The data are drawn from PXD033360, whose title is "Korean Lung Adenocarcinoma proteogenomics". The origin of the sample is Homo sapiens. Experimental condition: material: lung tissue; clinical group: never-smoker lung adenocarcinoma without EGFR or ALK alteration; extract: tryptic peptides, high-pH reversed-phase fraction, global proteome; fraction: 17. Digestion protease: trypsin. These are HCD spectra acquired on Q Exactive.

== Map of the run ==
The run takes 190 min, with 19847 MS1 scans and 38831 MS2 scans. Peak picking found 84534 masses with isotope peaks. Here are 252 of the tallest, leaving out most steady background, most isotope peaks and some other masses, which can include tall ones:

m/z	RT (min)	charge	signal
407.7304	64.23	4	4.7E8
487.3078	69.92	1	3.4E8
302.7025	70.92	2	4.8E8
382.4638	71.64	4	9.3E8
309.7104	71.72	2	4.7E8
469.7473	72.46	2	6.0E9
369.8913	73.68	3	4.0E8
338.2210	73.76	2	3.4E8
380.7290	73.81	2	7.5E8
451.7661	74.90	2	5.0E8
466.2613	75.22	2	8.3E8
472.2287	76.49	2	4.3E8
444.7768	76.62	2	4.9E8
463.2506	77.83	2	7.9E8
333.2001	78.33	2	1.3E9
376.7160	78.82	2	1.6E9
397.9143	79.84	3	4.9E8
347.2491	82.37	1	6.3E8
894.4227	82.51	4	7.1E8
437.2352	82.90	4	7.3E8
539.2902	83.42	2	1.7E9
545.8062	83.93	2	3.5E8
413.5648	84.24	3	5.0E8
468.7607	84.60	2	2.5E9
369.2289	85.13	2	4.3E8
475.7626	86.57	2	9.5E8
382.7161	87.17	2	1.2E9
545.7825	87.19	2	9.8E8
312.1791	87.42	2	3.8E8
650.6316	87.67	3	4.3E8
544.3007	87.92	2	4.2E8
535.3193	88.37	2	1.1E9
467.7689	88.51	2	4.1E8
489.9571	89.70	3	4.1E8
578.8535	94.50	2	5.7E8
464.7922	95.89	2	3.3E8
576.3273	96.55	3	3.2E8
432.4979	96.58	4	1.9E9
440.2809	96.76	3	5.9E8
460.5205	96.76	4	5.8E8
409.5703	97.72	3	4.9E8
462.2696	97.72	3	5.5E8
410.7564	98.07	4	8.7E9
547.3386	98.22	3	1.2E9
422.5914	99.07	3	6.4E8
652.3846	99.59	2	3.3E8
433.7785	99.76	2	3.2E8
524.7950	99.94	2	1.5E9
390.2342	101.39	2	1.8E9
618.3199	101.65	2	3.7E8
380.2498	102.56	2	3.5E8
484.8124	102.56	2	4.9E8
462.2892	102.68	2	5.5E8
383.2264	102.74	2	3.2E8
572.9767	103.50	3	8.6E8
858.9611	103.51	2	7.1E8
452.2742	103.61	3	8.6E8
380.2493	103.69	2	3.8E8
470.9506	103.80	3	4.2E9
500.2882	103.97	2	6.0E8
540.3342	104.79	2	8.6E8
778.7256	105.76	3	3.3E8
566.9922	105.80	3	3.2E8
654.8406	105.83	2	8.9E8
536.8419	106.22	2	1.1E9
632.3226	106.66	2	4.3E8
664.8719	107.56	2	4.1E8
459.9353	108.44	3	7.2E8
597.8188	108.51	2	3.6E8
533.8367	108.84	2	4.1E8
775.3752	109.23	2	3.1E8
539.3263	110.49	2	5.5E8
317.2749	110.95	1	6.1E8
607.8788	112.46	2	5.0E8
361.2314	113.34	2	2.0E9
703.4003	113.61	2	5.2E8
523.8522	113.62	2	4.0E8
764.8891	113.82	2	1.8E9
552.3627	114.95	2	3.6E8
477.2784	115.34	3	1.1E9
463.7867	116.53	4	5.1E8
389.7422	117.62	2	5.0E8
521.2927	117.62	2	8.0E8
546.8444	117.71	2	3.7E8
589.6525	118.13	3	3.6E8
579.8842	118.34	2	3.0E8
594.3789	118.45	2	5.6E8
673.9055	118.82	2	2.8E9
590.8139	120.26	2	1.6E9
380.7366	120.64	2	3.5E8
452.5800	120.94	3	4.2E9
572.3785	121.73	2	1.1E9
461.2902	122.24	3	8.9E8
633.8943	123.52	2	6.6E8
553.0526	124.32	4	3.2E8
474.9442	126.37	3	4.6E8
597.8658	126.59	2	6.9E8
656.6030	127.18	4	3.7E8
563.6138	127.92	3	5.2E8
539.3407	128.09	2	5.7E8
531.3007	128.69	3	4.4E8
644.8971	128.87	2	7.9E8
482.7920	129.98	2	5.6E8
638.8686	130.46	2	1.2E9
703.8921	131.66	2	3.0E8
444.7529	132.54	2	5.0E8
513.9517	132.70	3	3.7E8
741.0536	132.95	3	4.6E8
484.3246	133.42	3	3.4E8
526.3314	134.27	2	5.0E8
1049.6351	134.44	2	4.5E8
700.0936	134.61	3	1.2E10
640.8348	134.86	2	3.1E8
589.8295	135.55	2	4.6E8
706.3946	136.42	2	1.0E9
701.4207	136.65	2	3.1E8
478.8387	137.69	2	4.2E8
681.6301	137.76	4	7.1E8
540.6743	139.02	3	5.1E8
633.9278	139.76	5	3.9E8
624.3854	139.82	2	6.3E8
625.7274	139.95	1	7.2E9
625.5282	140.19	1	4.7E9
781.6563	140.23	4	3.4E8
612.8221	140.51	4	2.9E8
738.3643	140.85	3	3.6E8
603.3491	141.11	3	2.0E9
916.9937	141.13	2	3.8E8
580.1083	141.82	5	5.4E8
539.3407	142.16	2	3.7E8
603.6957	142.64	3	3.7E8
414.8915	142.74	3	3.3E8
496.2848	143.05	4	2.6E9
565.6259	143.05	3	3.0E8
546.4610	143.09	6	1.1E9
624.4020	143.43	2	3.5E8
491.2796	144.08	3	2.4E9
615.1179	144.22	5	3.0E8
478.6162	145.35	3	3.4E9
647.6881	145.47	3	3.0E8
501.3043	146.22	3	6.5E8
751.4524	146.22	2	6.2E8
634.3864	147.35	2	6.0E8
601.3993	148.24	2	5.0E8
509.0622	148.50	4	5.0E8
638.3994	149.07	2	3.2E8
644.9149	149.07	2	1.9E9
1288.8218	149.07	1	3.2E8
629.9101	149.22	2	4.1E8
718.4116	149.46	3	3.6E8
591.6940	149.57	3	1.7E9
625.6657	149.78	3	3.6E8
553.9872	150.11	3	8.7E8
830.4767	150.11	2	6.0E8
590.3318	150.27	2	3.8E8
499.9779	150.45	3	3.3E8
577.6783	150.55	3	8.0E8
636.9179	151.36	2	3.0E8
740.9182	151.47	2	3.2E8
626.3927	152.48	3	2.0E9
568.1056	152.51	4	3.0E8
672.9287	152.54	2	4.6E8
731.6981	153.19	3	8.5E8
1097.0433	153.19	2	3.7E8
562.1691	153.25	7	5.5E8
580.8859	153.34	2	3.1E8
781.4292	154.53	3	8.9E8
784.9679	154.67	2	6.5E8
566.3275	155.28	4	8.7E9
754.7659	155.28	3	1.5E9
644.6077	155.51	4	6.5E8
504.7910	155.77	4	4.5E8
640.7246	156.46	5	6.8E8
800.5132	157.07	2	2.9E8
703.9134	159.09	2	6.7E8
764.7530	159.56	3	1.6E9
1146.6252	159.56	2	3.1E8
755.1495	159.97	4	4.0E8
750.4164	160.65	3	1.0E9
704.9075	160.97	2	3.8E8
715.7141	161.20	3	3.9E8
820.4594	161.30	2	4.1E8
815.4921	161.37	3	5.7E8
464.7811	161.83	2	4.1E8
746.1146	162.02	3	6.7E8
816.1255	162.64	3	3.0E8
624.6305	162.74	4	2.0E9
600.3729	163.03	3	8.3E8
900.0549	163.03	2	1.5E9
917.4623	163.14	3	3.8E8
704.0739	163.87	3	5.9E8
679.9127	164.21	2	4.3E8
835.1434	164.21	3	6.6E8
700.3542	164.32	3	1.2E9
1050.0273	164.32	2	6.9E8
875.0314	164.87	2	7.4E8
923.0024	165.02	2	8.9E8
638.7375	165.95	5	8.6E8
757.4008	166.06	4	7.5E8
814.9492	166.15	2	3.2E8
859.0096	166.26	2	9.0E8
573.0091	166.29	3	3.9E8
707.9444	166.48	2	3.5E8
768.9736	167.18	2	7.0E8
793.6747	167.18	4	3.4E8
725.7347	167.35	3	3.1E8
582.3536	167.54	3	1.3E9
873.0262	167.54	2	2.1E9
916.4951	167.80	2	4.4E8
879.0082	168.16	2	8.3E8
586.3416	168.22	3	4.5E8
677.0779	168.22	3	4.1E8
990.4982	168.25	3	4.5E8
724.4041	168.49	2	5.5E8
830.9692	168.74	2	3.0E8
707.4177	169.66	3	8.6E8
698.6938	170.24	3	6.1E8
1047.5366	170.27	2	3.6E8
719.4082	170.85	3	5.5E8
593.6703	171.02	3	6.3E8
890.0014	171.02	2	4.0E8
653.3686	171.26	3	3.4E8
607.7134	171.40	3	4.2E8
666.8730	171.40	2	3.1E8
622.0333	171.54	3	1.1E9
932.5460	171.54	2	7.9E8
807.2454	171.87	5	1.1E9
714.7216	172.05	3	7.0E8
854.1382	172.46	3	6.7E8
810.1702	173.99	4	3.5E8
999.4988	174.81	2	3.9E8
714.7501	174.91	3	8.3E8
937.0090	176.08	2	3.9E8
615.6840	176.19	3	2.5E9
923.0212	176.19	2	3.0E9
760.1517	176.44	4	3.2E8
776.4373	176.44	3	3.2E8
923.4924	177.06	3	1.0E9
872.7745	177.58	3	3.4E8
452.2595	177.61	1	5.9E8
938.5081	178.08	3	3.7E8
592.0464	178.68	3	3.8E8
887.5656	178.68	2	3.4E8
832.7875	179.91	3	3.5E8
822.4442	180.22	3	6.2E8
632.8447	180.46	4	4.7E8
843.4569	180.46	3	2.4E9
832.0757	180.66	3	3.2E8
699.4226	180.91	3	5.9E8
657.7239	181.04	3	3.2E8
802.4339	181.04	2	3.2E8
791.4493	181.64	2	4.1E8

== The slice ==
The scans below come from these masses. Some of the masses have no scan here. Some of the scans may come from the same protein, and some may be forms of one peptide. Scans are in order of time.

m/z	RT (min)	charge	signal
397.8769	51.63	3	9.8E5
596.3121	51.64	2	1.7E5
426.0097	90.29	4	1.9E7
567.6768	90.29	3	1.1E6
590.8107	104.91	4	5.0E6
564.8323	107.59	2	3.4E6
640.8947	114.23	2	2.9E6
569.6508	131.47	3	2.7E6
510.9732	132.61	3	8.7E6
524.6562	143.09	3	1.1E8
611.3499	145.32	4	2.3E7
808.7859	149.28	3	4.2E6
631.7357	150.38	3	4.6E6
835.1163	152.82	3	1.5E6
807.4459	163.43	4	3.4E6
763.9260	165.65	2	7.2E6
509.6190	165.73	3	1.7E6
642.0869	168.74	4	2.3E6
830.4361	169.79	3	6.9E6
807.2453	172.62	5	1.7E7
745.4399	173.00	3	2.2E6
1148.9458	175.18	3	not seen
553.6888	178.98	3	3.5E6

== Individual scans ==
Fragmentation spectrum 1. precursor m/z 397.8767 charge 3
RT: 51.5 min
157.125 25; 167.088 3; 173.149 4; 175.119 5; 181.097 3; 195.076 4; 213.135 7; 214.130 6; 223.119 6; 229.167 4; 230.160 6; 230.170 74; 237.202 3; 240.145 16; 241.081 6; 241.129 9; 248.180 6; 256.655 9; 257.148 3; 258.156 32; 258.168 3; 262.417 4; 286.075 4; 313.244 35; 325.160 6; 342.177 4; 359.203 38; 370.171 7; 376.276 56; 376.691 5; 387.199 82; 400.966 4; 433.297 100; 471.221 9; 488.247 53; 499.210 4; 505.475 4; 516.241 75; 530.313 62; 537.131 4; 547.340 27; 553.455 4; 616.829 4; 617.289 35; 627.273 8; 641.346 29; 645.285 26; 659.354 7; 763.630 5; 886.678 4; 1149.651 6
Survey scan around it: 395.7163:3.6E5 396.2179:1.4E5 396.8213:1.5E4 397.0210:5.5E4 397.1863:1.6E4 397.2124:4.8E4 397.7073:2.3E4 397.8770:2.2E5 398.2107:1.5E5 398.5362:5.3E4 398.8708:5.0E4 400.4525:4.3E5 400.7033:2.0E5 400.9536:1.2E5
Peak assignments:
| m/z | ion |
|---|---|
| 376.276 | y(1)+ +K[+229.1629] |
| 433.297 | y(2)+ +G |
| 547.340 | y(3)+ +N |
| 258.156 | b(2)+ +RT |
| 387.199 | b(3)+ +E |
| 516.241 | b(4)+ +E |
| 645.285 | b(5)+ +E |
| 530.313 | y(3)-NH3+ |
| 659.354 | y(4)-NH3+ |
| 240.145 | b(2)-H2O+ |
| 241.129 | b(2)-NH3+ |
| 370.171 | b(3)-NH3+ |
| 499.210 | b(4)-NH3+ |
| 627.273 | b(5)-H2O+ |
| 230.160 | a(2)+ |
| 359.203 | a(3)+ |
| 488.247 | a(4)+ |
| 617.289 | a(5)+ |
| 230.170 | whole tag |
Proposed peptide: RTEEENGK[+229.1629]
Probability correct: 0.99

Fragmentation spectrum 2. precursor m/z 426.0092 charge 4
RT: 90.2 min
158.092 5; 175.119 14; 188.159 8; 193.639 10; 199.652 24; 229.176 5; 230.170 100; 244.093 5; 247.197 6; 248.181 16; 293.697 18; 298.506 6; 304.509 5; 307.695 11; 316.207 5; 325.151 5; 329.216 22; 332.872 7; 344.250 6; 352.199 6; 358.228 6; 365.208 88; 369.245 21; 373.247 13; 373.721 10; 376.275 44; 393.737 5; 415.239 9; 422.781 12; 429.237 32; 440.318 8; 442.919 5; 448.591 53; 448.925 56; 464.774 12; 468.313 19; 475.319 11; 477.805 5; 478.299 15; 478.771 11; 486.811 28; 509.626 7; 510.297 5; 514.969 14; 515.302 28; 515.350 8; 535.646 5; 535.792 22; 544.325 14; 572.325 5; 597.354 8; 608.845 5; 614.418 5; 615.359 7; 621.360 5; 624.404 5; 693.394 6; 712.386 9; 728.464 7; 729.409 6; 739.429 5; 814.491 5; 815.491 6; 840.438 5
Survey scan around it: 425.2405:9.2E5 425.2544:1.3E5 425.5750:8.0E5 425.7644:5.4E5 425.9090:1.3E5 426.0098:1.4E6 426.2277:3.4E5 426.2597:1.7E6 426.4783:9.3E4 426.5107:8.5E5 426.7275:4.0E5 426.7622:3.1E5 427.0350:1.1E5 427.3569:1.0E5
Peak assignments:
| m/z | ion |
|---|---|
| 376.275 | y(1)+ +K[+229.1629] |
| 373.247 | y(4)++ +NVR |
| 422.781 | y(5)++ +V |
| 486.811 | y(6)++ +Q |
| 544.325 | y(7)++ +D |
| 608.845 | y(8)++ +E |
| 193.639 | b(1)++ +[+229.1629]-R |
| 307.695 | b(3)++ +VE |
| 729.409 | b(4)+ +D |
| 365.208 | b(4)++ |
| 429.237 | b(5)++ +Q |
| 478.771 | b(6)++ +V |
| 535.792 | b(7)++ +N |
| 515.350 | y(2)-NH3+ |
| 614.418 | y(3)-NH3+ |
| 728.464 | y(4)-NH3+ |
| 478.299 | y(6)-NH3++ |
| 468.313 | b(2)-NH3+ |
| 597.354 | b(3)-NH3+ |
| 712.386 | b(4)-NH3+ |
| 840.438 | b(5)-NH3+ |
| 230.170 | whole tag |
Proposed peptide: [+229.1629]-RVEDQVNVRK[+229.1629]
Probability correct: 0.99

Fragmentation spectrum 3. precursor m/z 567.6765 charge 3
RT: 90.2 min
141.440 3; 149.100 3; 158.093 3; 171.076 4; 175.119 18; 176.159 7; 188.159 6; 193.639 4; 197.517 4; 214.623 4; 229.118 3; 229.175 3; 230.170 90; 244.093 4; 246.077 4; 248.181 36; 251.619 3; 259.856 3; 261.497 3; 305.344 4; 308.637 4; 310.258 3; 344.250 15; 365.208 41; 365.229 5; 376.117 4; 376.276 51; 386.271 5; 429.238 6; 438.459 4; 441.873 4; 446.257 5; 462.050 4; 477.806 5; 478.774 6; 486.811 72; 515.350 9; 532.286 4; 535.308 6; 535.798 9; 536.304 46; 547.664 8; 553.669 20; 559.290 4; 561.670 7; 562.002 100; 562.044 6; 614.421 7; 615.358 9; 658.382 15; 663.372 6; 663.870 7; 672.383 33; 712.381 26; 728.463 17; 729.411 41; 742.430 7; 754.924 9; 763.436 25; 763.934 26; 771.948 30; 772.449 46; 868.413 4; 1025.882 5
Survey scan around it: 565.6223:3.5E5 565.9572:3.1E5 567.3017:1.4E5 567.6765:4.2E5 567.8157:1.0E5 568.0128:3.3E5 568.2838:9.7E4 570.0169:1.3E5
Same neutral mass as scan 2, at another charge and at about the same time. The peaks in common include scan 2's b(1)++, b(4)+, b(4)++, b(5)++, b(6)++, b(7)++, y(1)+ and y(6)++.
Peak assignments:
| m/z | ion |
|---|---|
| 376.276 | y(1)+ +K[+229.1629] |
| 486.811 | y(6)++ |
| 658.382 | y(9)++ +VED |
| 386.271 | b(1)+ +[+229.1629]-R |
| 193.639 | b(1)++ |
| 729.411 | b(4)+ +VED |
| 365.208 | b(4)++ |
| 429.238 | b(5)++ +Q |
| 478.774 | b(6)++ +V |
| 535.798 | b(7)++ +N |
| 663.372 | b(9)++ +VR |
| 515.350 | y(2)-NH3+ |
| 614.421 | y(3)-NH3+ |
| 728.463 | y(4)-NH3+ |
| 712.381 | b(4)-NH3+ |
| 561.670 | parent-H2O+++ |
| 562.002 | parent-NH3+++ |
| 229.118 | internal VE |
| 244.093 | internal DQ |
| 230.170 | whole tag |
| 663.870 | b(9)++ isotope |
Proposed peptide: [+229.1629]-RVEDQVNVRK[+229.1629]
Probability correct: 0.95

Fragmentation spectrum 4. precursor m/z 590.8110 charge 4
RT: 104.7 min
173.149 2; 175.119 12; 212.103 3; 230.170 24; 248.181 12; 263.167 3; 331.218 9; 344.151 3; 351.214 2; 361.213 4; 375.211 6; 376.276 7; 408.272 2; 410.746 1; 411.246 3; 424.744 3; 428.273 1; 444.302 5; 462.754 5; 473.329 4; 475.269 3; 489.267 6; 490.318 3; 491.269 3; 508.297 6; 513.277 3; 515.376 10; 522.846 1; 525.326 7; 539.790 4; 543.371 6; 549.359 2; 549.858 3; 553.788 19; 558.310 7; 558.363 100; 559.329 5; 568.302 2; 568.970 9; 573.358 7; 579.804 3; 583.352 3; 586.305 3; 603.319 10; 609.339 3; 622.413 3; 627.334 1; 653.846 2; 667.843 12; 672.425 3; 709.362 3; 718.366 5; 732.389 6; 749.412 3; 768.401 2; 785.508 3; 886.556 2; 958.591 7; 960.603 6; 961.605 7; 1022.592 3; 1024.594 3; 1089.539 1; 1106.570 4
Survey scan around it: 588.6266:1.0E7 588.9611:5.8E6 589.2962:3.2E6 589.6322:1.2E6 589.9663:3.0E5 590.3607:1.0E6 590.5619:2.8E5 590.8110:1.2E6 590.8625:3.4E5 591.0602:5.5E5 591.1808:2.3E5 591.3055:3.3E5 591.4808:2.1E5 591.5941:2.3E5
Peak assignments:
| m/z | ion |
|---|---|
| 175.119 | y(1)+ +R |
| 331.218 | y(2)+ +R |
| 428.273 | y(3)+ +P |
| 525.326 | y(4)+ +P |
| 263.167 | y(4)++ |
| 462.754 | y(8)++ |
| 513.277 | y(9)++ +T |
| 627.334 | y(11)++ +VE |
| 749.412 | b(4)+ |
| 375.211 | b(4)++ |
| 424.744 | b(5)++ +V |
| 489.267 | b(6)++ +E |
| 1106.570 | b(7)+ +E |
| 553.788 | b(7)++ |
| 603.319 | b(8)++ +V |
| 667.843 | b(9)++ +E |
| 718.366 | b(10)++ +T |
| 411.246 | y(3)-NH3+ |
| 508.297 | y(4)-NH3+ |
| 732.389 | b(4)-NH3+ |
| 1089.539 | b(7)-NH3+ |
| 709.362 | b(10)-H2O++ |
| 586.305 | parent-NH3++++ |
| 351.214 | internal PPR |
| 230.170 | whole tag |
Proposed peptide: [+229.1629]-RSFEVEEVETPNSTPPRR via the M+1 peak
Probability correct: 0.99

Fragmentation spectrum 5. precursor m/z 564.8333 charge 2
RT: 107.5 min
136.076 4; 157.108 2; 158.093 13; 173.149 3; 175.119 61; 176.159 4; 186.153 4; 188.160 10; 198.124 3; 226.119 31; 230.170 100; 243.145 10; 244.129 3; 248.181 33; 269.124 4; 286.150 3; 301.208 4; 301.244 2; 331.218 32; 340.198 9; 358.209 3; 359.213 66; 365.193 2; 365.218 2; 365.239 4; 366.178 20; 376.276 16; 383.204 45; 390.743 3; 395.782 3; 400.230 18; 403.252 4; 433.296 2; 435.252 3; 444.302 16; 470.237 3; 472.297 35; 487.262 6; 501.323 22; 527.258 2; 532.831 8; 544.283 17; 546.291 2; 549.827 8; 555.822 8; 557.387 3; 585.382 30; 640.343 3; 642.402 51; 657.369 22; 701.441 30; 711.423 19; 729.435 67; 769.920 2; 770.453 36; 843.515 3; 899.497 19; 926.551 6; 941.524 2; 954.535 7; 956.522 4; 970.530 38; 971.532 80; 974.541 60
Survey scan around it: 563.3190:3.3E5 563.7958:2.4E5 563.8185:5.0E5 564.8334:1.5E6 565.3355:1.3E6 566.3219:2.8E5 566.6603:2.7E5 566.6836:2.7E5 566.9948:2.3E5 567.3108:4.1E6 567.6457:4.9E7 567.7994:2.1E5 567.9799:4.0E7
Peak assignments:
| m/z | ion |
|---|---|
| 175.119 | y(1)+ +R |
| 400.230 | y(3)+ +PQ |
| 487.262 | y(4)+ +S |
| 544.283 | y(5)+ +G |
| 657.369 | y(6)+ +L |
| 770.453 | y(7)+ +I |
| 359.213 | b(1)+ +[+229.1629]-E |
| 472.297 | b(2)+ +I |
| 585.382 | b(3)+ +L |
| 642.402 | b(4)+ +G |
| 729.435 | b(5)+ +S |
| 157.108 | y(1)-H2O+ |
| 158.093 | y(1)-NH3+ |
| 286.150 | y(2)-NH3+ |
| 383.204 | y(3)-NH3+ |
| 470.237 | y(4)-NH3+ |
| 527.258 | y(5)-NH3+ |
| 640.343 | y(6)-NH3+ |
| 711.423 | b(5)-H2O+ |
| 331.218 | a(1)+ |
| 444.302 | a(2)+ |
| 557.387 | a(3)+ |
| 701.441 | a(5)+ |
| 555.822 | parent-H2O++ |
| 198.124 | internal PQ-CO |
| 226.119 | internal PQ |
| 230.170 | whole tag |
Proposed peptide: [+229.1629]-EILGSPQR
Probability correct: 0.99

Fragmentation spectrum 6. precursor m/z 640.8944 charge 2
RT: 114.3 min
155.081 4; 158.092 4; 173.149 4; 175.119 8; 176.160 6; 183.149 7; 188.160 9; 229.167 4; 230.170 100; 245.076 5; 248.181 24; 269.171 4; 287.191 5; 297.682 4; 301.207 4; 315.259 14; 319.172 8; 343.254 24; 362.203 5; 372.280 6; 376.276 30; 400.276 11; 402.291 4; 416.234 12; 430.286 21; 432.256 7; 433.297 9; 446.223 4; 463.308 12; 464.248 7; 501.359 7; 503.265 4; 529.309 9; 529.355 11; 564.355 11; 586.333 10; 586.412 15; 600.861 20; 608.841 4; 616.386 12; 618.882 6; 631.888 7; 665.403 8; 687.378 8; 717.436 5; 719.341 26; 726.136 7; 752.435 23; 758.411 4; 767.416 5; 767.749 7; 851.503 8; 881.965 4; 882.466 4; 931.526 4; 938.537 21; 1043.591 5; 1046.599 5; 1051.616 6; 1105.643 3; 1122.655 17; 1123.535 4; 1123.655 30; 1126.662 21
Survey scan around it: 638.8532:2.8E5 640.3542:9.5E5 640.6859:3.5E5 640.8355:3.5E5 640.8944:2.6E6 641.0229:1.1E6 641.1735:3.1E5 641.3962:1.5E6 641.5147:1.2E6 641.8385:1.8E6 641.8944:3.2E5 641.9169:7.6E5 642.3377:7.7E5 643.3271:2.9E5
Peak assignments:
| m/z | ion |
|---|---|
| 376.276 | y(1)+ +K[+229.1629] |
| 463.308 | y(2)+ +S |
| 564.355 | y(3)+ +T |
| 665.403 | y(4)+ +T |
| 752.435 | y(5)+ +S |
| 851.503 | y(6)+ +V |
| 938.537 | y(7)+ +S |
| 343.254 | b(1)+ +[+229.1629]-L |
| 430.286 | b(2)+ +S |
| 529.355 | b(3)+ +V |
| 616.386 | b(4)+ +S |
| 717.436 | b(5)+ +T |
| 315.259 | a(1)+ |
| 402.291 | a(2)+ |
| 501.359 | a(3)+ |
| 631.888 | parent-H2O++ |
| 230.170 | whole tag |
Proposed peptide: [+229.1629]-LSVSTTSK[+229.1629]
Probability correct: 0.99

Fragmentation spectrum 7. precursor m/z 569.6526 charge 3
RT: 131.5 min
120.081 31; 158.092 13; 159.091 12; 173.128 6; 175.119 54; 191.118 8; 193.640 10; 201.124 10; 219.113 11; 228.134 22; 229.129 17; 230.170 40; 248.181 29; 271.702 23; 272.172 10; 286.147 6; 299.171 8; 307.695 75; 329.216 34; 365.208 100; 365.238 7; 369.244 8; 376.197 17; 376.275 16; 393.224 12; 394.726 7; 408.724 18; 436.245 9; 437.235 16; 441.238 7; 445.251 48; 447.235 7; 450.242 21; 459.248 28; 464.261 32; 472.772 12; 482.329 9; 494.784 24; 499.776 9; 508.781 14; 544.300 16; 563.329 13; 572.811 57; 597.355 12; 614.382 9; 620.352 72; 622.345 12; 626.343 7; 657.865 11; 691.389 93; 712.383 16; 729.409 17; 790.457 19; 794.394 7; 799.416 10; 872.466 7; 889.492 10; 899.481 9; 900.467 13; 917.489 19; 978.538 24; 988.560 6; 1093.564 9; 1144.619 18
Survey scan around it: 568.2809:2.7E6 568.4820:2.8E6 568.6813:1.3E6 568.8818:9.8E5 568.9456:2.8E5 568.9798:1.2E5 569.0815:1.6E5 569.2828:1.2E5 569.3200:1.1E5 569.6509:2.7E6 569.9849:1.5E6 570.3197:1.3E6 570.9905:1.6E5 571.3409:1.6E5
Peak assignments:
| m/z | ion |
|---|---|
| 175.119 | y(1)+ +R |
| 393.224 | y(3)+ +FA |
| 464.261 | y(4)+ +A |
| 563.329 | y(5)+ +V |
| 620.352 | y(6)+ +G |
| 691.389 | y(7)+ +A |
| 790.457 | y(8)+ +V |
| 978.538 | y(10)+ +ST |
| 1093.564 | y(11)+ +D |
| 193.640 | b(1)++ +[+229.1629]-R |
| 614.382 | b(3)+ +ID |
| 307.695 | b(3)++ |
| 729.409 | b(4)+ +D |
| 365.208 | b(4)++ |
| 408.724 | b(5)++ +S |
| 917.489 | b(6)+ +T |
| 459.248 | b(6)++ |
| 508.781 | b(7)++ +V |
| 544.300 | b(8)++ +A |
| 1144.619 | b(9)+ +G |
| 572.811 | b(9)++ |
| 622.345 | b(10)++ +V |
| 657.865 | b(11)++ +A |
| 158.092 | y(1)-NH3+ |
| 229.129 | y(2)-NH3+ |
| 376.197 | y(3)-NH3+ |
| 447.235 | y(4)-NH3+ |
| 482.329 | b(2)-NH3+ |
| 597.355 | b(3)-NH3+ |
| 712.383 | b(4)-NH3+ |
| 799.416 | b(5)-NH3+ |
| 899.481 | b(6)-H2O+ |
| 900.467 | b(6)-NH3+ |
| 450.242 | b(6)-H2O++ |
| 499.776 | b(7)-H2O++ |
| 889.492 | a(6)+ |
| 173.128 | internal TV-CO |
| 191.118 | internal AF-CO |
| 201.124 | internal TV |
| 219.113 | internal AF |
| 228.134 | internal VAG |
| 299.171 | internal AGVA |
| 120.081 | immonium F |
| 230.170 | whole tag |
Proposed peptide: [+229.1629]-RIDDSTVAGVAFAR
Probability correct: 0.99

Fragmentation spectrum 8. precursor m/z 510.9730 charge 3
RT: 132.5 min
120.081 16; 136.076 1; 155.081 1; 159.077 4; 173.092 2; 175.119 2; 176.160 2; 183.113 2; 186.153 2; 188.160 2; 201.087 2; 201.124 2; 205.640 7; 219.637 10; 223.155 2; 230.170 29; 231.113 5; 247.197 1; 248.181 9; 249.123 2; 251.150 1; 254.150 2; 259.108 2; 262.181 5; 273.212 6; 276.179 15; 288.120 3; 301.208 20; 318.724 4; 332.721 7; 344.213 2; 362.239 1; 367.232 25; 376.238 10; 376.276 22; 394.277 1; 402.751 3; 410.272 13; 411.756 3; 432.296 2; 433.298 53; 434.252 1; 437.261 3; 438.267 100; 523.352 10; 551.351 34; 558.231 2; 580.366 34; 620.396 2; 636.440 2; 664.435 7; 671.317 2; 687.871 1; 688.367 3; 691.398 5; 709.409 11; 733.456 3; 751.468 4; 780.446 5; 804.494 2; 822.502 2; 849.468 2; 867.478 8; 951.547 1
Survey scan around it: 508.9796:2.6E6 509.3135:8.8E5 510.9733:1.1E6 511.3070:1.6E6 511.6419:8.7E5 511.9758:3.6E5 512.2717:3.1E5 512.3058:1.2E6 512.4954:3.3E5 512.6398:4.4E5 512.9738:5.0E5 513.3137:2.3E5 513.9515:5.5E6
Peak assignments:
| m/z | ion |
|---|---|
| 376.276 | y(1)+ +K[+229.1629] |
| 433.298 | y(2)+ +G |
| 580.366 | y(3)+ +F |
| 709.409 | y(4)+ +E |
| 780.446 | y(5)+ +A |
| 867.478 | y(6)+ +S |
| 301.208 | b(1)+ +[+229.1629]-A |
| 438.267 | b(2)+ +H |
| 219.637 | b(2)++ |
| 551.351 | b(3)+ +L |
| 276.179 | b(3)++ |
| 664.435 | b(4)+ +L |
| 332.721 | b(4)++ |
| 751.468 | b(5)+ +S |
| 376.238 | b(5)++ |
| 822.502 | b(6)+ +A |
| 411.756 | b(6)++ |
| 951.547 | b(7)+ +E |
| 691.398 | y(4)-H2O+ |
| 849.468 | y(6)-H2O+ |
| 733.456 | b(5)-H2O+ |
| 367.232 | b(5)-H2O++ |
| 804.494 | b(6)-H2O+ |
| 402.751 | b(6)-H2O++ |
| 273.212 | a(1)+ |
| 410.272 | a(2)+ |
| 523.352 | a(3)+ |
| 636.440 | a(4)+ |
| 159.077 | internal SA |
| 173.092 | internal AE-CO |
| 183.113 | internal LS-H2O |
| 201.087 | internal AE |
| 201.124 | internal LS |
| 223.155 | internal HL-CO |
| 251.150 | internal HL |
| 288.120 | internal SAE |
| 120.081 | immonium F |
| 230.170 | whole tag |
Proposed peptide: [+229.1629]-AHLLSAEFGK[+229.1629]
Probability correct: 0.99

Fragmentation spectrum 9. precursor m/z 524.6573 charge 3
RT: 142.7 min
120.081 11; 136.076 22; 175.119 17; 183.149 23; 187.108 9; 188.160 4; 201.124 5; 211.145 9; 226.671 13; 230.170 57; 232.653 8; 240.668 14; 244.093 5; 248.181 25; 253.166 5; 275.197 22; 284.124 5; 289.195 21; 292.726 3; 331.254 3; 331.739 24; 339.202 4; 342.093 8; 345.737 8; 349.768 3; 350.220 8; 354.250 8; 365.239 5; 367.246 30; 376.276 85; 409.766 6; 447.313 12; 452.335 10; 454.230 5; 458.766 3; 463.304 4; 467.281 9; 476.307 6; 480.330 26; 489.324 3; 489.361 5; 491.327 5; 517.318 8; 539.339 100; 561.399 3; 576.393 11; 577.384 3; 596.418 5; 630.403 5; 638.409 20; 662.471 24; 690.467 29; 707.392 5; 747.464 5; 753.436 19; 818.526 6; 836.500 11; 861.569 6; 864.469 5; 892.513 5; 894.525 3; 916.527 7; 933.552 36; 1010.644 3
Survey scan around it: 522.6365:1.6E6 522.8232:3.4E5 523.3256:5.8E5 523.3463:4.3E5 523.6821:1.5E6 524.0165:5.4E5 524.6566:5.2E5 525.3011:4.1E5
Peak assignments: -
Proposed peptide: unassigned

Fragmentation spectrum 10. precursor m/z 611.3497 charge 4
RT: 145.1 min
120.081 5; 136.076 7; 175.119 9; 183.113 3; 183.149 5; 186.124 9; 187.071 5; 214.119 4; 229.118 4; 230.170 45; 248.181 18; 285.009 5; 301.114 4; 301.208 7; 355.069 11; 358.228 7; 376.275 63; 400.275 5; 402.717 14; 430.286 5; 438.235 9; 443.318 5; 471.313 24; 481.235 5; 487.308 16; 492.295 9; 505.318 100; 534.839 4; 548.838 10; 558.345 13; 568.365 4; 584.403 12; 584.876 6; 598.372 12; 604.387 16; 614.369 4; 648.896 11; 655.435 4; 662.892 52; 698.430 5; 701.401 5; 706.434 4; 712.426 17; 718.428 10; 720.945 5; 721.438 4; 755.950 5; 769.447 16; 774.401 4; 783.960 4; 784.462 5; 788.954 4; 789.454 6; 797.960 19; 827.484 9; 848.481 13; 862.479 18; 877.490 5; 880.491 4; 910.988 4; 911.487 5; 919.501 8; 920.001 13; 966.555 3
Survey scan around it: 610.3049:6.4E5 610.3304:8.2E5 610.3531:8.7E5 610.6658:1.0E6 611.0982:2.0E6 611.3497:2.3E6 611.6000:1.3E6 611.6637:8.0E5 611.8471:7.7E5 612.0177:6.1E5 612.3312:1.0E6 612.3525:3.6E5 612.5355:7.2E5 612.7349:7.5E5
Peak assignments:
| m/z | ion |
|---|---|
| 376.275 | y(1)+ +K[+229.1629] |
| 505.318 | y(2)+ +E |
| 604.387 | y(3)+ +V |
| 718.428 | y(4)+ +N |
| 301.208 | b(1)+ +[+229.1629]-A |
| 358.228 | b(2)+ +G |
| 471.313 | b(3)+ +L |
| 655.435 | b(5)+ +LA |
| 827.484 | b(7)+ +GD |
| 492.295 | b(8)++ +R |
| 548.838 | b(9)++ +L |
| 598.372 | b(10)++ +V |
| 662.892 | b(11)++ +E |
| 712.426 | b(12)++ +V |
| 769.447 | b(13)++ +N |
| 797.960 | b(14)++ +G |
| 862.479 | b(15)++ +E |
| 919.501 | b(16)++ +N |
| 487.308 | y(2)-H2O+ |
| 701.401 | y(4)-NH3+ |
| 966.555 | b(8)-NH3+ |
| 788.954 | b(14)-H2O++ |
| 789.454 | b(14)-NH3++ |
| 910.988 | b(16)-NH3++ |
| 443.318 | a(3)+ |
| 186.124 | internal VN-CO |
| 187.071 | internal GE |
| 214.119 | internal VN |
| 229.118 | internal VE |
| 301.114 | internal NGE |
| 230.170 | whole tag |
| 911.487 | b(16)-NH3++ isotope |
| 920.001 | b(16)++ isotope |
Proposed peptide: [+229.1629]-AGLLAGDRLVEVNGENVEK[+229.1629] via the M+1 peak
Probability correct: 0.99

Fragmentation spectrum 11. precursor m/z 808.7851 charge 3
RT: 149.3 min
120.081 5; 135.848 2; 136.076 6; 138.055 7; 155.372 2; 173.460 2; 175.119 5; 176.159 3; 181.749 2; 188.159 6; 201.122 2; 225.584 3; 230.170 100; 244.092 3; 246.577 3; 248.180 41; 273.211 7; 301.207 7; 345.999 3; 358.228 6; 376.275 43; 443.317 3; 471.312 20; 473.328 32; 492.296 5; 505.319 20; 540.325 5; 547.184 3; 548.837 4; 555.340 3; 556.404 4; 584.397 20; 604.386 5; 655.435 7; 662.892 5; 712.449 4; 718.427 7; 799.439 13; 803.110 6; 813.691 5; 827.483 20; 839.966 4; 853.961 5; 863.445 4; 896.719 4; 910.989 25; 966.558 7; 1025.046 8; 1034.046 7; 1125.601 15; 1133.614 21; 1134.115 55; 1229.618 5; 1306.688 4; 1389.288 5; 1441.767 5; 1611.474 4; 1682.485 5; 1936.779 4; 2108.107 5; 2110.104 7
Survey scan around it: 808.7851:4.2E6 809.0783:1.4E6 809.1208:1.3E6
Peak assignments:
| m/z | ion |
|---|---|
| 376.275 | y(1)+ +K[+229.1629] |
| 505.319 | y(2)+ +E |
| 604.386 | y(3)+ +V |
| 718.427 | y(4)+ +N |
| 1229.618 | y(9)+ |
| 1441.767 | y(11)+ +LV |
| 799.439 | y(12)++ +R |
| 301.207 | b(1)+ +[+229.1629]-A |
| 358.228 | b(2)+ +G |
| 471.312 | b(3)+ +L |
| 584.397 | b(4)+ +L |
| 655.435 | b(5)+ +A |
| 712.449 | b(6)+ +G |
| 827.483 | b(7)+ +D |
| 492.296 | b(8)++ +R |
| 548.837 | b(9)++ +L |
| 662.892 | b(11)++ +VE |
| 853.961 | b(15)++ |
| 910.989 | b(16)++ +N |
| 1025.046 | b(18)++ +VE |
| 966.558 | b(8)-NH3+ |
| 540.325 | b(9)-NH3++ |
| 273.211 | a(1)+ |
| 443.317 | a(3)+ |
| 556.404 | a(4)+ |
| 803.110 | parent-NH3+++ |
| 244.092 | internal EN |
| 230.170 | whole tag |
Proposed peptide: [+229.1629]-AGLLAGDRLVEVN[-17.0265]GENVEK[+229.1629]
Probability correct: 0.70

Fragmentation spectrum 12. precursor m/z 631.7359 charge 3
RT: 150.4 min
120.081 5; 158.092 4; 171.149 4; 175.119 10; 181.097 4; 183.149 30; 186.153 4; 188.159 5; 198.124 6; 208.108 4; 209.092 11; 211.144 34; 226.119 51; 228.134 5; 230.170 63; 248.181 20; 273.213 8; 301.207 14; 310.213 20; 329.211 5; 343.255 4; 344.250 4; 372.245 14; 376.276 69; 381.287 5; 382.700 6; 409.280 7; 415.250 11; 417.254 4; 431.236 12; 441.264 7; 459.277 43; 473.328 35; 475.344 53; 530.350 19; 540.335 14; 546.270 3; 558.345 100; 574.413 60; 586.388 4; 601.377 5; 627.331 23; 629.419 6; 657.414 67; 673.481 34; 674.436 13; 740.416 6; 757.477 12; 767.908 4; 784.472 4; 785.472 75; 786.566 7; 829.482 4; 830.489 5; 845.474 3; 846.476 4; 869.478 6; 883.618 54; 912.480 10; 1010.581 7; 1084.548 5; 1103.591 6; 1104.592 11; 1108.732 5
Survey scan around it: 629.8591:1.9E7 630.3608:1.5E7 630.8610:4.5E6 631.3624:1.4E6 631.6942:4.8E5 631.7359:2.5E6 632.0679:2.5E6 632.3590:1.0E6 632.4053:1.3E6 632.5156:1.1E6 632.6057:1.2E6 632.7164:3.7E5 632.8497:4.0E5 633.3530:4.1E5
Peak assignments:
| m/z | ion |
|---|---|
| 376.276 | y(1)+ +K[+229.1629] |
| 475.344 | y(2)+ +V |
| 574.413 | y(3)+ +V |
| 673.481 | y(4)+ +V |
| 786.566 | y(5)+ +L |
| 883.618 | y(6)+ +P |
| 1108.732 | y(8)+ +PQ |
| 301.207 | b(1)+ +[+229.1629]-A |
| 372.245 | b(2)+ +A |
| 459.277 | b(3)+ +S |
| 558.345 | b(4)+ +V |
| 657.414 | b(5)+ +V |
| 785.472 | b(6)+ +Q |
| 1010.581 | b(8)+ +PQ |
| 441.264 | b(3)-H2O+ |
| 540.335 | b(4)-H2O+ |
| 273.213 | a(1)+ |
| 344.250 | a(2)+ |
| 530.350 | a(4)+ |
| 629.419 | a(5)+ |
| 757.477 | a(6)+ |
| 183.149 | internal PL-CO |
| 198.124 | internal QP-CO |
| 211.144 | internal PL |
| 226.119 | internal QP |
| 228.134 | internal VQ |
| 310.213 | internal PLV |
| 409.280 | internal PLVV |
| 230.170 | whole tag |
Proposed peptide: [+229.1629]-AASVVQPQPLVVVK[+229.1629]
Probability correct: 0.99

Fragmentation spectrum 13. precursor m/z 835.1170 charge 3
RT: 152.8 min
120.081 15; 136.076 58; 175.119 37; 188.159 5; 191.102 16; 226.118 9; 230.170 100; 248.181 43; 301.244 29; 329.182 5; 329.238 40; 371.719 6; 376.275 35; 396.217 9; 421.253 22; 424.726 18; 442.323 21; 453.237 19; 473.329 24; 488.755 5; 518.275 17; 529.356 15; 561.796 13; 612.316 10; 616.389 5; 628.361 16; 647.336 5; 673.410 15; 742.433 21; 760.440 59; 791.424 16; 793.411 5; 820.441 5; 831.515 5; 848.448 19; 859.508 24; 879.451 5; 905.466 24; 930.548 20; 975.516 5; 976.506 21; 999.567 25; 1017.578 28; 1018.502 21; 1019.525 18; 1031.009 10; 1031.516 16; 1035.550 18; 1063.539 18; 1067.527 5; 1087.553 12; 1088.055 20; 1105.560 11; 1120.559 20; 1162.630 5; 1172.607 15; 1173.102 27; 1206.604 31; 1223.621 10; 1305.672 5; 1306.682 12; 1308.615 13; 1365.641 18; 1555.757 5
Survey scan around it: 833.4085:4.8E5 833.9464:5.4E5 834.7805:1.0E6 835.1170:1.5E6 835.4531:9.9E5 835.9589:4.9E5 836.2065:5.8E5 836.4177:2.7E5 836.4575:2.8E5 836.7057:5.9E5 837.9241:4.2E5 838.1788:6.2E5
Peak assignments: -
Proposed peptide: unidentified

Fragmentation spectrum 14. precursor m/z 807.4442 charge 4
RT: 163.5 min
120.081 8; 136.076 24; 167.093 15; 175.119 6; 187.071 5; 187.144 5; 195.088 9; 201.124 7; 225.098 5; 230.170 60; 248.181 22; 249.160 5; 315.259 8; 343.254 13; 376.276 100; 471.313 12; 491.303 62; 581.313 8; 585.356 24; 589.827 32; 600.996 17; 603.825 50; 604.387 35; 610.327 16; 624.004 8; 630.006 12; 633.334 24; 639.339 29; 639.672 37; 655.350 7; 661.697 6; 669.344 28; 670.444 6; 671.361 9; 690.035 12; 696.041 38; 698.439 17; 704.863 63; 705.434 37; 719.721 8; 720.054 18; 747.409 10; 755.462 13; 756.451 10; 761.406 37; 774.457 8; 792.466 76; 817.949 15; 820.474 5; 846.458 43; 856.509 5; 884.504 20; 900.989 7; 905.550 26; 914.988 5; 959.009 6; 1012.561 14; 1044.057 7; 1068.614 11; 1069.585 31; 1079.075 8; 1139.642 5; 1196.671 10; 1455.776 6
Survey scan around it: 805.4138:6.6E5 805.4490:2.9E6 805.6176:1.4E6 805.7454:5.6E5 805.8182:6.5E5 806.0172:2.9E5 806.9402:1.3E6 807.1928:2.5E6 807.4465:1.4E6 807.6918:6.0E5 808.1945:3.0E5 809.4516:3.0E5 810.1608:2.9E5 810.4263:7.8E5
Peak assignments:
| m/z | ion |
|---|---|
| 376.276 | y(1)+ +K[+229.1629] |
| 491.303 | y(2)+ +D |
| 604.387 | y(3)+ +L |
| 705.434 | y(4)+ +T |
| 792.466 | y(5)+ +S |
| 905.550 | y(6)+ +I |
| 1068.614 | y(7)+ +Y |
| 1139.642 | y(8)+ +A |
| 1196.671 | y(9)+ +G |
| 343.254 | b(1)+ +[+229.1629]-I |
| 471.313 | b(2)+ +Q |
| 585.356 | b(3)+ +N |
| 698.439 | b(4)+ +I |
| 755.462 | b(5)+ +G |
| 884.504 | b(6)+ +E |
| 1012.561 | b(7)+ +Q |
| 1069.585 | b(8)+ +G |
| 603.825 | b(9)++ +H |
| 669.344 | b(10)++ +M |
| 704.863 | b(11)++ +A |
| 761.406 | b(12)++ +L |
| 817.949 | b(13)++ +L |
| 846.458 | b(14)++ +G |
| 914.988 | b(15)++ +H |
| 610.327 | b(15)+++ |
| 639.339 | b(16)+++ +S |
| 696.041 | b(18)+++ +LG |
| 1079.075 | b(19)++ +A |
| 719.721 | b(19)+++ |
| 774.457 | y(5)-H2O+ |
| 315.259 | a(1)+ |
| 670.444 | a(4)+ |
| 856.509 | a(6)+ |
| 167.093 | internal GH-CO |
| 187.071 | internal GE |
| 195.088 | internal GH |
| 201.124 | internal SL |
| 225.098 | internal HS |
| 136.076 | immonium Y |
| 230.170 | whole tag |
| 639.672 | b(16)+++ isotope |
| 720.054 | b(19)+++ isotope |
Proposed peptide: [+229.1629]-IQNIGEQGHMALLGHSLGAYISTLDK[+229.1629] via the M+2 peak
Probability correct: 0.99

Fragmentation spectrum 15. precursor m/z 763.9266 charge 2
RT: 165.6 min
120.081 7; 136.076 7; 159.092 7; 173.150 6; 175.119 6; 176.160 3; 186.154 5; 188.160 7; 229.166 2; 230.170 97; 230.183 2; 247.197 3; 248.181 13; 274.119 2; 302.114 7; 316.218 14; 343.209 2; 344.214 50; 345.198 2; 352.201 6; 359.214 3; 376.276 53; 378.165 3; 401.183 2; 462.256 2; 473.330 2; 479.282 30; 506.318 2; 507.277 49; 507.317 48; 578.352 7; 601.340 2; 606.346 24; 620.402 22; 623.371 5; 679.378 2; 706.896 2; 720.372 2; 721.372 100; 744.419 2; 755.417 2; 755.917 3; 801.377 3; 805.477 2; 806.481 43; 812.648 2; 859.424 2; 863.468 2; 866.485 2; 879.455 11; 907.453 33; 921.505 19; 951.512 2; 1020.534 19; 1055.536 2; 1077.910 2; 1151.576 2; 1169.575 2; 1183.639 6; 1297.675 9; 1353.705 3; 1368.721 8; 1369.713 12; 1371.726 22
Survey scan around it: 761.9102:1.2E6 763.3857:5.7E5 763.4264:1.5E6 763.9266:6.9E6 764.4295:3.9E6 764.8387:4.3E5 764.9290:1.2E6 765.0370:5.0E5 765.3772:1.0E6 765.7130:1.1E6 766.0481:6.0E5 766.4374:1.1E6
Peak assignments:
| m/z | ion |
|---|---|
| 376.276 | y(1)+ +K[+229.1629] |
| 507.317 | y(2)+ +M |
| 620.402 | y(3)+ +I |
| 806.481 | y(4)+ +W |
| 921.505 | y(5)+ +D |
| 1183.639 | y(7)+ +YV |
| 344.214 | b(1)+ +[+229.1629]-N |
| 507.277 | b(2)+ +Y |
| 606.346 | b(3)+ +V |
| 721.372 | b(4)+ +D |
| 907.453 | b(5)+ +W |
| 1020.534 | b(6)+ +I |
| 1151.576 | b(7)+ +M |
| 316.218 | a(1)+ |
| 479.282 | a(2)+ |
| 578.352 | a(3)+ |
| 879.455 | a(5)+ |
| 755.417 | parent-NH3++ |
| 274.119 | internal DW-CO |
| 302.114 | internal DW |
| 378.165 | internal YVD |
| 401.183 | internal VDW |
| 136.076 | immonium Y |
| 159.092 | immonium W |
| 230.170 | whole tag |
| 755.917 | parent-NH3++ isotope |
Proposed peptide: [+229.1629]-NYVDWIMK[+229.1629]
Probability correct: 0.99

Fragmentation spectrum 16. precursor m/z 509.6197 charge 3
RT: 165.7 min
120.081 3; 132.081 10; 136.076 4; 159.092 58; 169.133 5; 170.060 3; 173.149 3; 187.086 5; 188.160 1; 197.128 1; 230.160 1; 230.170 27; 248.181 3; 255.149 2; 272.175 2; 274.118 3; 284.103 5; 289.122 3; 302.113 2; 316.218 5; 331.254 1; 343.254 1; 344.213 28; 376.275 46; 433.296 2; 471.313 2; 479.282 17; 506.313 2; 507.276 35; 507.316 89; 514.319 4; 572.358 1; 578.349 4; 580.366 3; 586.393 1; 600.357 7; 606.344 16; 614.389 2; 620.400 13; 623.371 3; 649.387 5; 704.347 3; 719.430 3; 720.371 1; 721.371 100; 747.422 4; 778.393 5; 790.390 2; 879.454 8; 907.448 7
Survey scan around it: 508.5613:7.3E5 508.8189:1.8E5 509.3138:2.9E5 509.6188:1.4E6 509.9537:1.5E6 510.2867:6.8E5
The same neutral mass as scan 15, in a different charge state and at about the same time. The peaks in common include that scan's b(1)+, b(2)+, b(3)+, b(4)+, b(5)+, y(1)+, y(2)+ and y(3)+.
Peak assignments:
| m/z | ion |
|---|---|
| 376.275 | y(1)+ +K[+229.1629] |
| 507.316 | y(2)+ +M |
| 620.400 | y(3)+ +I |
| 344.213 | b(1)+ +[+229.1629]-N |
| 507.276 | b(2)+ +Y |
| 606.344 | b(3)+ +V |
| 721.371 | b(4)+ +D |
| 907.448 | b(5)+ +W |
| 704.347 | b(4)-NH3+ |
| 316.218 | a(1)+ |
| 479.282 | a(2)+ |
| 578.349 | a(3)+ |
| 879.454 | a(5)+ |
| 274.118 | internal DW-CO |
| 302.113 | internal DW |
| 136.076 | immonium Y |
| 159.092 | immonium W |
| 230.170 | whole tag |
Proposed peptide: [+229.1629]-NYVDWIMK[+229.1629]
Probability correct: 0.99

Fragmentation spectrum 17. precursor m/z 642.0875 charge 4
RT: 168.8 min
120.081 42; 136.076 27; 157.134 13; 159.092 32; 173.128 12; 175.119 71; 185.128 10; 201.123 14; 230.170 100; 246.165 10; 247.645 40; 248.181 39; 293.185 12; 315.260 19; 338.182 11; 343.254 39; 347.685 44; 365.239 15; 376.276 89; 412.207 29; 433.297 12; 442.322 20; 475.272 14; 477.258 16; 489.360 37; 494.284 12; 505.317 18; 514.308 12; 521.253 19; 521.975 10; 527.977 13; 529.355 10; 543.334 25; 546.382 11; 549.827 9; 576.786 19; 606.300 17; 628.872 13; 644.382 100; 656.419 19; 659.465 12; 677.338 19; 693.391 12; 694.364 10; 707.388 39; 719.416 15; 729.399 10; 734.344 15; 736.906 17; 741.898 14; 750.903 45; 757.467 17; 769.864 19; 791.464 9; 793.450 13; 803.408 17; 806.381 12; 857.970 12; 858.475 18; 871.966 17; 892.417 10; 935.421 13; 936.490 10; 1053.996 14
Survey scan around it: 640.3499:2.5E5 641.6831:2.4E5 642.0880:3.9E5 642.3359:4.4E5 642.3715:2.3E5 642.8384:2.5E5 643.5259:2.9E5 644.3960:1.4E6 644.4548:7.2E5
Peak assignments:
| m/z | ion |
|---|---|
| 175.119 | y(1)+ +R |
| 494.284 | y(3)+ +YR |
| 247.645 | y(3)++ |
| 694.364 | y(5)+ +AE |
| 347.685 | y(5)++ |
| 412.207 | y(6)++ +E |
| 576.786 | y(9)++ +SLE |
| 734.344 | y(11)++ +WE |
| 769.864 | y(12)++ +A |
| 343.254 | b(1)+ +[+229.1629]-L |
| 442.322 | b(2)+ +V |
| 529.355 | b(3)+ +S |
| 644.382 | b(4)+ +D |
| 757.467 | b(5)+ +I |
| 514.308 | b(7)++ +NR |
| 549.827 | b(8)++ +A |
| 707.388 | b(10)++ +WE |
| 750.903 | b(11)++ +S |
| 871.966 | b(13)++ +LE |
| 936.490 | b(14)++ +E |
| 477.258 | y(3)-NH3+ |
| 606.300 | y(4)-NH3+ |
| 677.338 | y(5)-NH3+ |
| 806.381 | y(6)-NH3+ |
| 935.421 | y(7)-NH3+ |
| 1053.996 | y(17)-NH3++ |
| 741.898 | b(11)-H2O++ |
| 315.260 | a(1)+ |
| 173.128 | internal SL-CO |
| 201.123 | internal SL |
| 136.076 | immonium Y |
| 159.092 | immonium W |
| 230.170 | whole tag |
Proposed peptide: [+229.1629]-LVSDINRAWESLEEAEYRR
Probability correct: 0.99

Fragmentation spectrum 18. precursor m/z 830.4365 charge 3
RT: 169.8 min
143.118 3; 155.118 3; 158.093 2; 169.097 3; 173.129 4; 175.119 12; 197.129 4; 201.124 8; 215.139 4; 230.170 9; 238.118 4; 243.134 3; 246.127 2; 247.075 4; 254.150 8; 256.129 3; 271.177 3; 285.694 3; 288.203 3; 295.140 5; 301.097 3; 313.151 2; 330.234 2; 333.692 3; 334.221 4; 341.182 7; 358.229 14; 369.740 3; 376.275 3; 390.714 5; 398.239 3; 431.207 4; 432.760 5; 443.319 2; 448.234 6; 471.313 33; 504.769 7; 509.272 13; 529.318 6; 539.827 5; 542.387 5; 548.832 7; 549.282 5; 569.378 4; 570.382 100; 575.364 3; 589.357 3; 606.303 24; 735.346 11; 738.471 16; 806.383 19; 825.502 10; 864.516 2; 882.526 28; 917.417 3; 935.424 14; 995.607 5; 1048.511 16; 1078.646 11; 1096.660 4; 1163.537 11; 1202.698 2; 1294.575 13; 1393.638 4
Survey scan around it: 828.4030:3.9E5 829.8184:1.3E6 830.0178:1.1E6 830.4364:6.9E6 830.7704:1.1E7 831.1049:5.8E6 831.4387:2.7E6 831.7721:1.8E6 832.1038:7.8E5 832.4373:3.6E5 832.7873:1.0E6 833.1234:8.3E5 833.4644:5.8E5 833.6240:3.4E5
Peak assignments:
| m/z | ion |
|---|---|
| 175.119 | y(1)+ +R |
| 288.203 | y(2)+ +L |
| 448.234 | y(3)+ +C[+57.0215] |
| 549.282 | y(4)+ +T |
| 606.303 | y(5)+ +G |
| 735.346 | y(6)+ +E |
| 806.383 | y(7)+ +A |
| 935.424 | y(8)+ +E |
| 1048.511 | y(9)+ +L |
| 1163.537 | y(10)+ +D |
| 1294.575 | y(11)+ +M |
| 1393.638 | y(12)+ +V |
| 358.229 | b(1)+ +[+229.1629]-Q |
| 471.313 | b(2)+ +L |
| 570.382 | b(3)+ +V |
| 738.471 | b(5)+ +PA |
| 825.502 | b(6)+ +S |
| 882.526 | b(7)+ +G |
| 995.607 | b(8)+ +L |
| 1096.660 | b(9)+ +T |
| 158.093 | y(1)-NH3+ |
| 271.177 | y(2)-NH3+ |
| 431.207 | y(3)-NH3+ |
| 295.140 | y(5)-NH3++ |
| 917.417 | y(8)-H2O+ |
| 864.516 | b(7)-H2O+ |
| 1078.646 | b(9)-H2O+ |
| 330.234 | a(1)+ |
| 443.319 | a(2)+ |
| 542.387 | a(3)+ |
| 169.097 | internal PA |
| 173.129 | internal TV-CO |
| 197.129 | internal VP |
| 201.124 | internal TV |
| 215.139 | internal LT |
| 238.118 | internal PAS-H2O |
| 243.134 | internal LE |
| 247.075 | internal MD |
| 256.129 | internal PAS |
| 313.151 | internal PASG |
| 230.170 | whole tag |
Proposed peptide: [+229.1629]-QLVPASGLTVMDLEAEGTC[+57.0215]LR
Probability correct: 0.99

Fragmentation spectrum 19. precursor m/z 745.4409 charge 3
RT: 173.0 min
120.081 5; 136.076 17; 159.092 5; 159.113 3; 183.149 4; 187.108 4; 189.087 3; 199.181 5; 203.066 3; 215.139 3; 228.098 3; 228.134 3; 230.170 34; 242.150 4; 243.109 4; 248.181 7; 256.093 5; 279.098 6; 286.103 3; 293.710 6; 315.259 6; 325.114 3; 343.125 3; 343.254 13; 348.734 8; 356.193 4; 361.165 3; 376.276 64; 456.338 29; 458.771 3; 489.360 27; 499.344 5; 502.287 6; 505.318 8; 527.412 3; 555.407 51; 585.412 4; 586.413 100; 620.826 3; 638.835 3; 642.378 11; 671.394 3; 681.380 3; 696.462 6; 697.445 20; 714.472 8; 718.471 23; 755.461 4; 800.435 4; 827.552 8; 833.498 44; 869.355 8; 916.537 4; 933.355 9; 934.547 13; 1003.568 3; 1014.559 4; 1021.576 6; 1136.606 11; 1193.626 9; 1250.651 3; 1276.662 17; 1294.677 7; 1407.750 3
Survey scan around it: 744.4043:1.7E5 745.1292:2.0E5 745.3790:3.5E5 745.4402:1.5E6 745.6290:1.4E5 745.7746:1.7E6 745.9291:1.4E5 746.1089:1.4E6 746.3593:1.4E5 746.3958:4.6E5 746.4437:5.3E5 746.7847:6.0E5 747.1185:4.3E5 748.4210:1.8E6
Peak assignments:
| m/z | ion |
|---|---|
| 376.276 | y(1)+ +K[+229.1629] |
| 489.360 | y(2)+ +L |
| 586.413 | y(3)+ +P |
| 293.710 | y(3)++ |
| 714.472 | y(4)+ +Q |
| 827.552 | y(5)+ +L |
| 343.254 | b(1)+ +[+229.1629]-L |
| 456.338 | b(2)+ +L |
| 555.407 | b(3)+ +V |
| 718.471 | b(4)+ +Y |
| 833.498 | b(5)+ +D |
| 934.547 | b(6)+ +T |
| 1021.576 | b(7)+ +S |
| 1136.606 | b(8)+ +D |
| 1193.626 | b(9)+ +G |
| 1294.677 | b(10)+ +T |
| 1407.750 | b(11)+ +L |
| 696.462 | y(4)-H2O+ |
| 697.445 | y(4)-NH3+ |
| 642.378 | y(10)-NH3++ |
| 916.537 | b(6)-H2O+ |
| 1003.568 | b(7)-H2O+ |
| 1276.662 | b(10)-H2O+ |
| 315.259 | a(1)+ |
| 527.412 | a(3)+ |
| 189.087 | internal TS |
| 203.066 | internal SD |
| 215.139 | internal TL |
| 242.150 | internal LQ |
| 279.098 | internal YD |
| 136.076 | immonium Y |
| 230.170 | whole tag |
Proposed peptide: [+229.1629]-LLVYDTSDGTLLQPLK[+229.1629]
Probability correct: 0.99

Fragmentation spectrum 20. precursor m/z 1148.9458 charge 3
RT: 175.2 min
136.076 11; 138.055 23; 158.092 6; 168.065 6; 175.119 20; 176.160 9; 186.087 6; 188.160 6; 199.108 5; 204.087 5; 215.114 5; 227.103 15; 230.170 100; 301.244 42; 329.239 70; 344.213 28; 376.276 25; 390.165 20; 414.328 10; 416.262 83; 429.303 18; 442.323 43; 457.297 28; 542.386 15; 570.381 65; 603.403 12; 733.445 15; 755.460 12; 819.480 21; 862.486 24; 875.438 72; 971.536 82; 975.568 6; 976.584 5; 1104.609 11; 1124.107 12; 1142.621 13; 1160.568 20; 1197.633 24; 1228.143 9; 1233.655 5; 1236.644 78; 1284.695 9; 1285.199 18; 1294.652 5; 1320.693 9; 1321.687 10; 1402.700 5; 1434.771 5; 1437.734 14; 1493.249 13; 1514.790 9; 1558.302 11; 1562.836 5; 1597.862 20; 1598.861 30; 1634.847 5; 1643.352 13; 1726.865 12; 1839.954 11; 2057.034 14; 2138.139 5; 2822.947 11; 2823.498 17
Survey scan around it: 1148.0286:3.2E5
Peak assignments:
| m/z | ion |
|---|---|
| 175.119 | y(1)+ +R |
| 416.262 | y(4)+ +ALG |
| 875.438 | y(8)+ |
| 1160.568 | y(11)+ +GLD |
| 1402.700 | y(13)+ +LE |
| 1236.644 | y(22)++ |
| 329.239 | b(1)+ +[+229.1629]-V |
| 442.323 | b(2)+ +I |
| 570.381 | b(3)+ +Q |
| 755.460 | b(5)+ +GQ |
| 971.536 | b(7)+ +TD |
| 1197.633 | b(9)+ +PE |
| 1284.695 | b(21)++ |
| 1634.847 | b(28)++ |
| 158.092 | y(1)-NH3+ |
| 215.114 | y(2)-NH3+ |
| 1726.865 | y(16)-NH3+ |
| 1228.143 | y(22)-NH3++ |
| 301.244 | a(1)+ |
| 414.328 | a(2)+ |
| 542.386 | a(3)+ |
| 186.087 | internal QG |
| 199.108 | internal PE-CO |
| 227.103 | internal PE |
| 390.165 | internal PEY |
| 136.076 | immonium Y |
| 230.170 | whole tag |
| 1285.199 | b(21)++ isotope |
Proposed peptide: [+229.1629]-VIQGQTDPEYLLLGQRLEGLDTGWN[+0.9840]ALGR via the M+2 peak
Probability correct: 0.90

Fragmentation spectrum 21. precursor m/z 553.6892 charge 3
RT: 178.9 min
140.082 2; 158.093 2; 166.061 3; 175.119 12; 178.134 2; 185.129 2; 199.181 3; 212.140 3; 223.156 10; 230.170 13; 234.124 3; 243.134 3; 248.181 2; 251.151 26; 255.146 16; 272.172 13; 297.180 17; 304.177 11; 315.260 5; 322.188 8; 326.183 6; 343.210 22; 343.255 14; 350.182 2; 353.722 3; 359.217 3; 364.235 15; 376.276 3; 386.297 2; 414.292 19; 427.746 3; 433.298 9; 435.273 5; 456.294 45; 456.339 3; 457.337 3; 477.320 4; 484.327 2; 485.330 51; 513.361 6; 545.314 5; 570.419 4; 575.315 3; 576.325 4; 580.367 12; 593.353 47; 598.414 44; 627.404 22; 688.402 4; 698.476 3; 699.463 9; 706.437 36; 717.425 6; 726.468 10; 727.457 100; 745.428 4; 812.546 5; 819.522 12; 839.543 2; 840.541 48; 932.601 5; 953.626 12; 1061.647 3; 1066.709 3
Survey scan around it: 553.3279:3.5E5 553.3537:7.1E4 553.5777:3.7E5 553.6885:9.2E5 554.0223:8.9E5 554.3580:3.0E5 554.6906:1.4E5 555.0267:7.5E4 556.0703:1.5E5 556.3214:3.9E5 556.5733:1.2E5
Peak assignments:
| m/z | ion |
|---|---|
| 175.119 | y(1)+ +R |
| 272.172 | y(2)+ +P |
| 343.210 | y(3)+ +A |
| 456.294 | y(4)+ +L |
| 593.353 | y(5)+ +H |
| 297.180 | y(5)++ |
| 706.437 | y(6)+ +L |
| 353.722 | y(6)++ |
| 819.522 | y(7)+ +I |
| 932.601 | y(8)+ +L |
| 1061.647 | y(9)+ +E |
| 343.255 | b(1)+ +[+229.1629]-L |
| 414.292 | b(2)+ +A |
| 485.330 | b(3)+ +A |
| 598.414 | b(4)+ +L |
| 727.457 | b(5)+ +E |
| 840.541 | b(6)+ +L |
| 953.626 | b(7)+ +I |
| 1066.709 | b(8)+ +L |
| 158.093 | y(1)-NH3+ |
| 255.146 | y(2)-NH3+ |
| 326.183 | y(3)-NH3+ |
| 576.325 | y(5)-NH3+ |
| 315.260 | a(1)+ |
| 386.297 | a(2)+ |
| 457.337 | a(3)+ |
| 570.419 | a(4)+ |
| 699.463 | a(5)+ |
| 812.546 | a(6)+ |
| 185.129 | internal AL |
| 223.156 | internal LH-CO |
| 243.134 | internal LE |
| 251.151 | internal LH |
| 322.188 | internal HLA |
| 364.235 | internal ILH |
| 435.273 | internal LHLA |
| 477.320 | internal LILH |
| 230.170 | whole tag |
Proposed peptide: [+229.1629]-LAALELILHLAPR
Probability correct: 0.99

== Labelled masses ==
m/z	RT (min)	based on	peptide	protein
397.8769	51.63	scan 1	RTEEENGK[+229.1629]	PDXDC1 (or a close relative)
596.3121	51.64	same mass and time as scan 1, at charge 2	RTEEENGK[+229.1629]	PDXDC1 (or a close relative)
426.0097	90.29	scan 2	[+229.1629]-RVEDQVNVRK[+229.1629]	SPTB
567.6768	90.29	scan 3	[+229.1629]-RVEDQVNVRK[+229.1629]	SPTB
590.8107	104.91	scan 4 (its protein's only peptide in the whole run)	[+229.1629]-RSFEVEEVETPNSTPPRR via the M+1 peak	SEPTIN9 (rests on one peptide)
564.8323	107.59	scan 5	[+229.1629]-EILGSPQR	ARFGEF3
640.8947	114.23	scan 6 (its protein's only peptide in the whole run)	[+229.1629]-LSVSTTSK[+229.1629]	DOP1B (rests on one peptide)
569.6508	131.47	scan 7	[+229.1629]-RIDDSTVAGVAFAR	ARFGEF3
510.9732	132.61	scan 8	[+229.1629]-AHLLSAEFGK[+229.1629]	SPTB
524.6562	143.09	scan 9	unknown	-
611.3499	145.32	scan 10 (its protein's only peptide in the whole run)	[+229.1629]-AGLLAGDRLVEVNGENVEK[+229.1629] via the M+1 peak	NHERF1 (rests on one peptide)
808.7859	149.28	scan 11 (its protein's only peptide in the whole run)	[+229.1629]-AGLLAGDRLVEVN[-17.0265]GENVEK[+229.1629] (uncertain)	NHERF1, if the peptide is right (rests on one peptide)
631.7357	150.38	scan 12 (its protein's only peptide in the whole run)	[+229.1629]-AASVVQPQPLVVVK[+229.1629]	BRD4 (rests on one peptide)
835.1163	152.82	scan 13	unknown	-
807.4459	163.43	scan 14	[+229.1629]-IQNIGEQGHMALLGHSLGAYISTLDK[+229.1629] via the M+2 peak	PDXDC1
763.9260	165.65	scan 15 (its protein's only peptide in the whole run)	[+229.1629]-NYVDWIMK[+229.1629]	C1S (rests on one peptide)
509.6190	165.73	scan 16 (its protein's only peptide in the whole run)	[+229.1629]-NYVDWIMK[+229.1629]	C1S (rests on one peptide)
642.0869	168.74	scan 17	[+229.1629]-LVSDINRAWESLEEAEYRR	SPTB
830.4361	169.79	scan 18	[+229.1629]-QLVPASGLTVMDLEAEGTC[+57.0215]LR	PDXDC1 (or a close relative)
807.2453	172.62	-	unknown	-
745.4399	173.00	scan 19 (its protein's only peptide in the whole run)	[+229.1629]-LLVYDTSDGTLLQPLK[+229.1629]	IFT122 (rests on one peptide)
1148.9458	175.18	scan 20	[+229.1629]-VIQGQTDPEYLLLGQRLEGLDTGWN[+0.9840]ALGR via the M+2 peak	SPTB
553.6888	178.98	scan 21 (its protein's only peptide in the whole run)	[+229.1629]-LAALELILHLAPR	PIK3R4 (rests on one peptide)

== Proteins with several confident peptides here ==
- Scans 1, 14 and 18: 3 peptides of Pyridoxal-dependent decarboxylase domain-containing protein 1 (PDXDC1, Q6P996). These scans cover residues 33-40, 82-107 and 438-458 of its 788 residues. 2 of the peptides could also come from a close relative.
- Scans 2, 3, 8, 17 and 20: 4 peptides of Spectrin beta chain, erythrocytic (SPTB, P11277). These scans cover residues 388-406, 549-558, 1127-1155 and 1423-1432 of its 2137 residues.
- Scans 5 and 7: 2 peptides of Brefeldin A-inhibited guanine nucleotide-exchange protein 3 (ARFGEF3, Q5TH69). These scans cover residues 368-375 and 849-862 of its 2177 residues.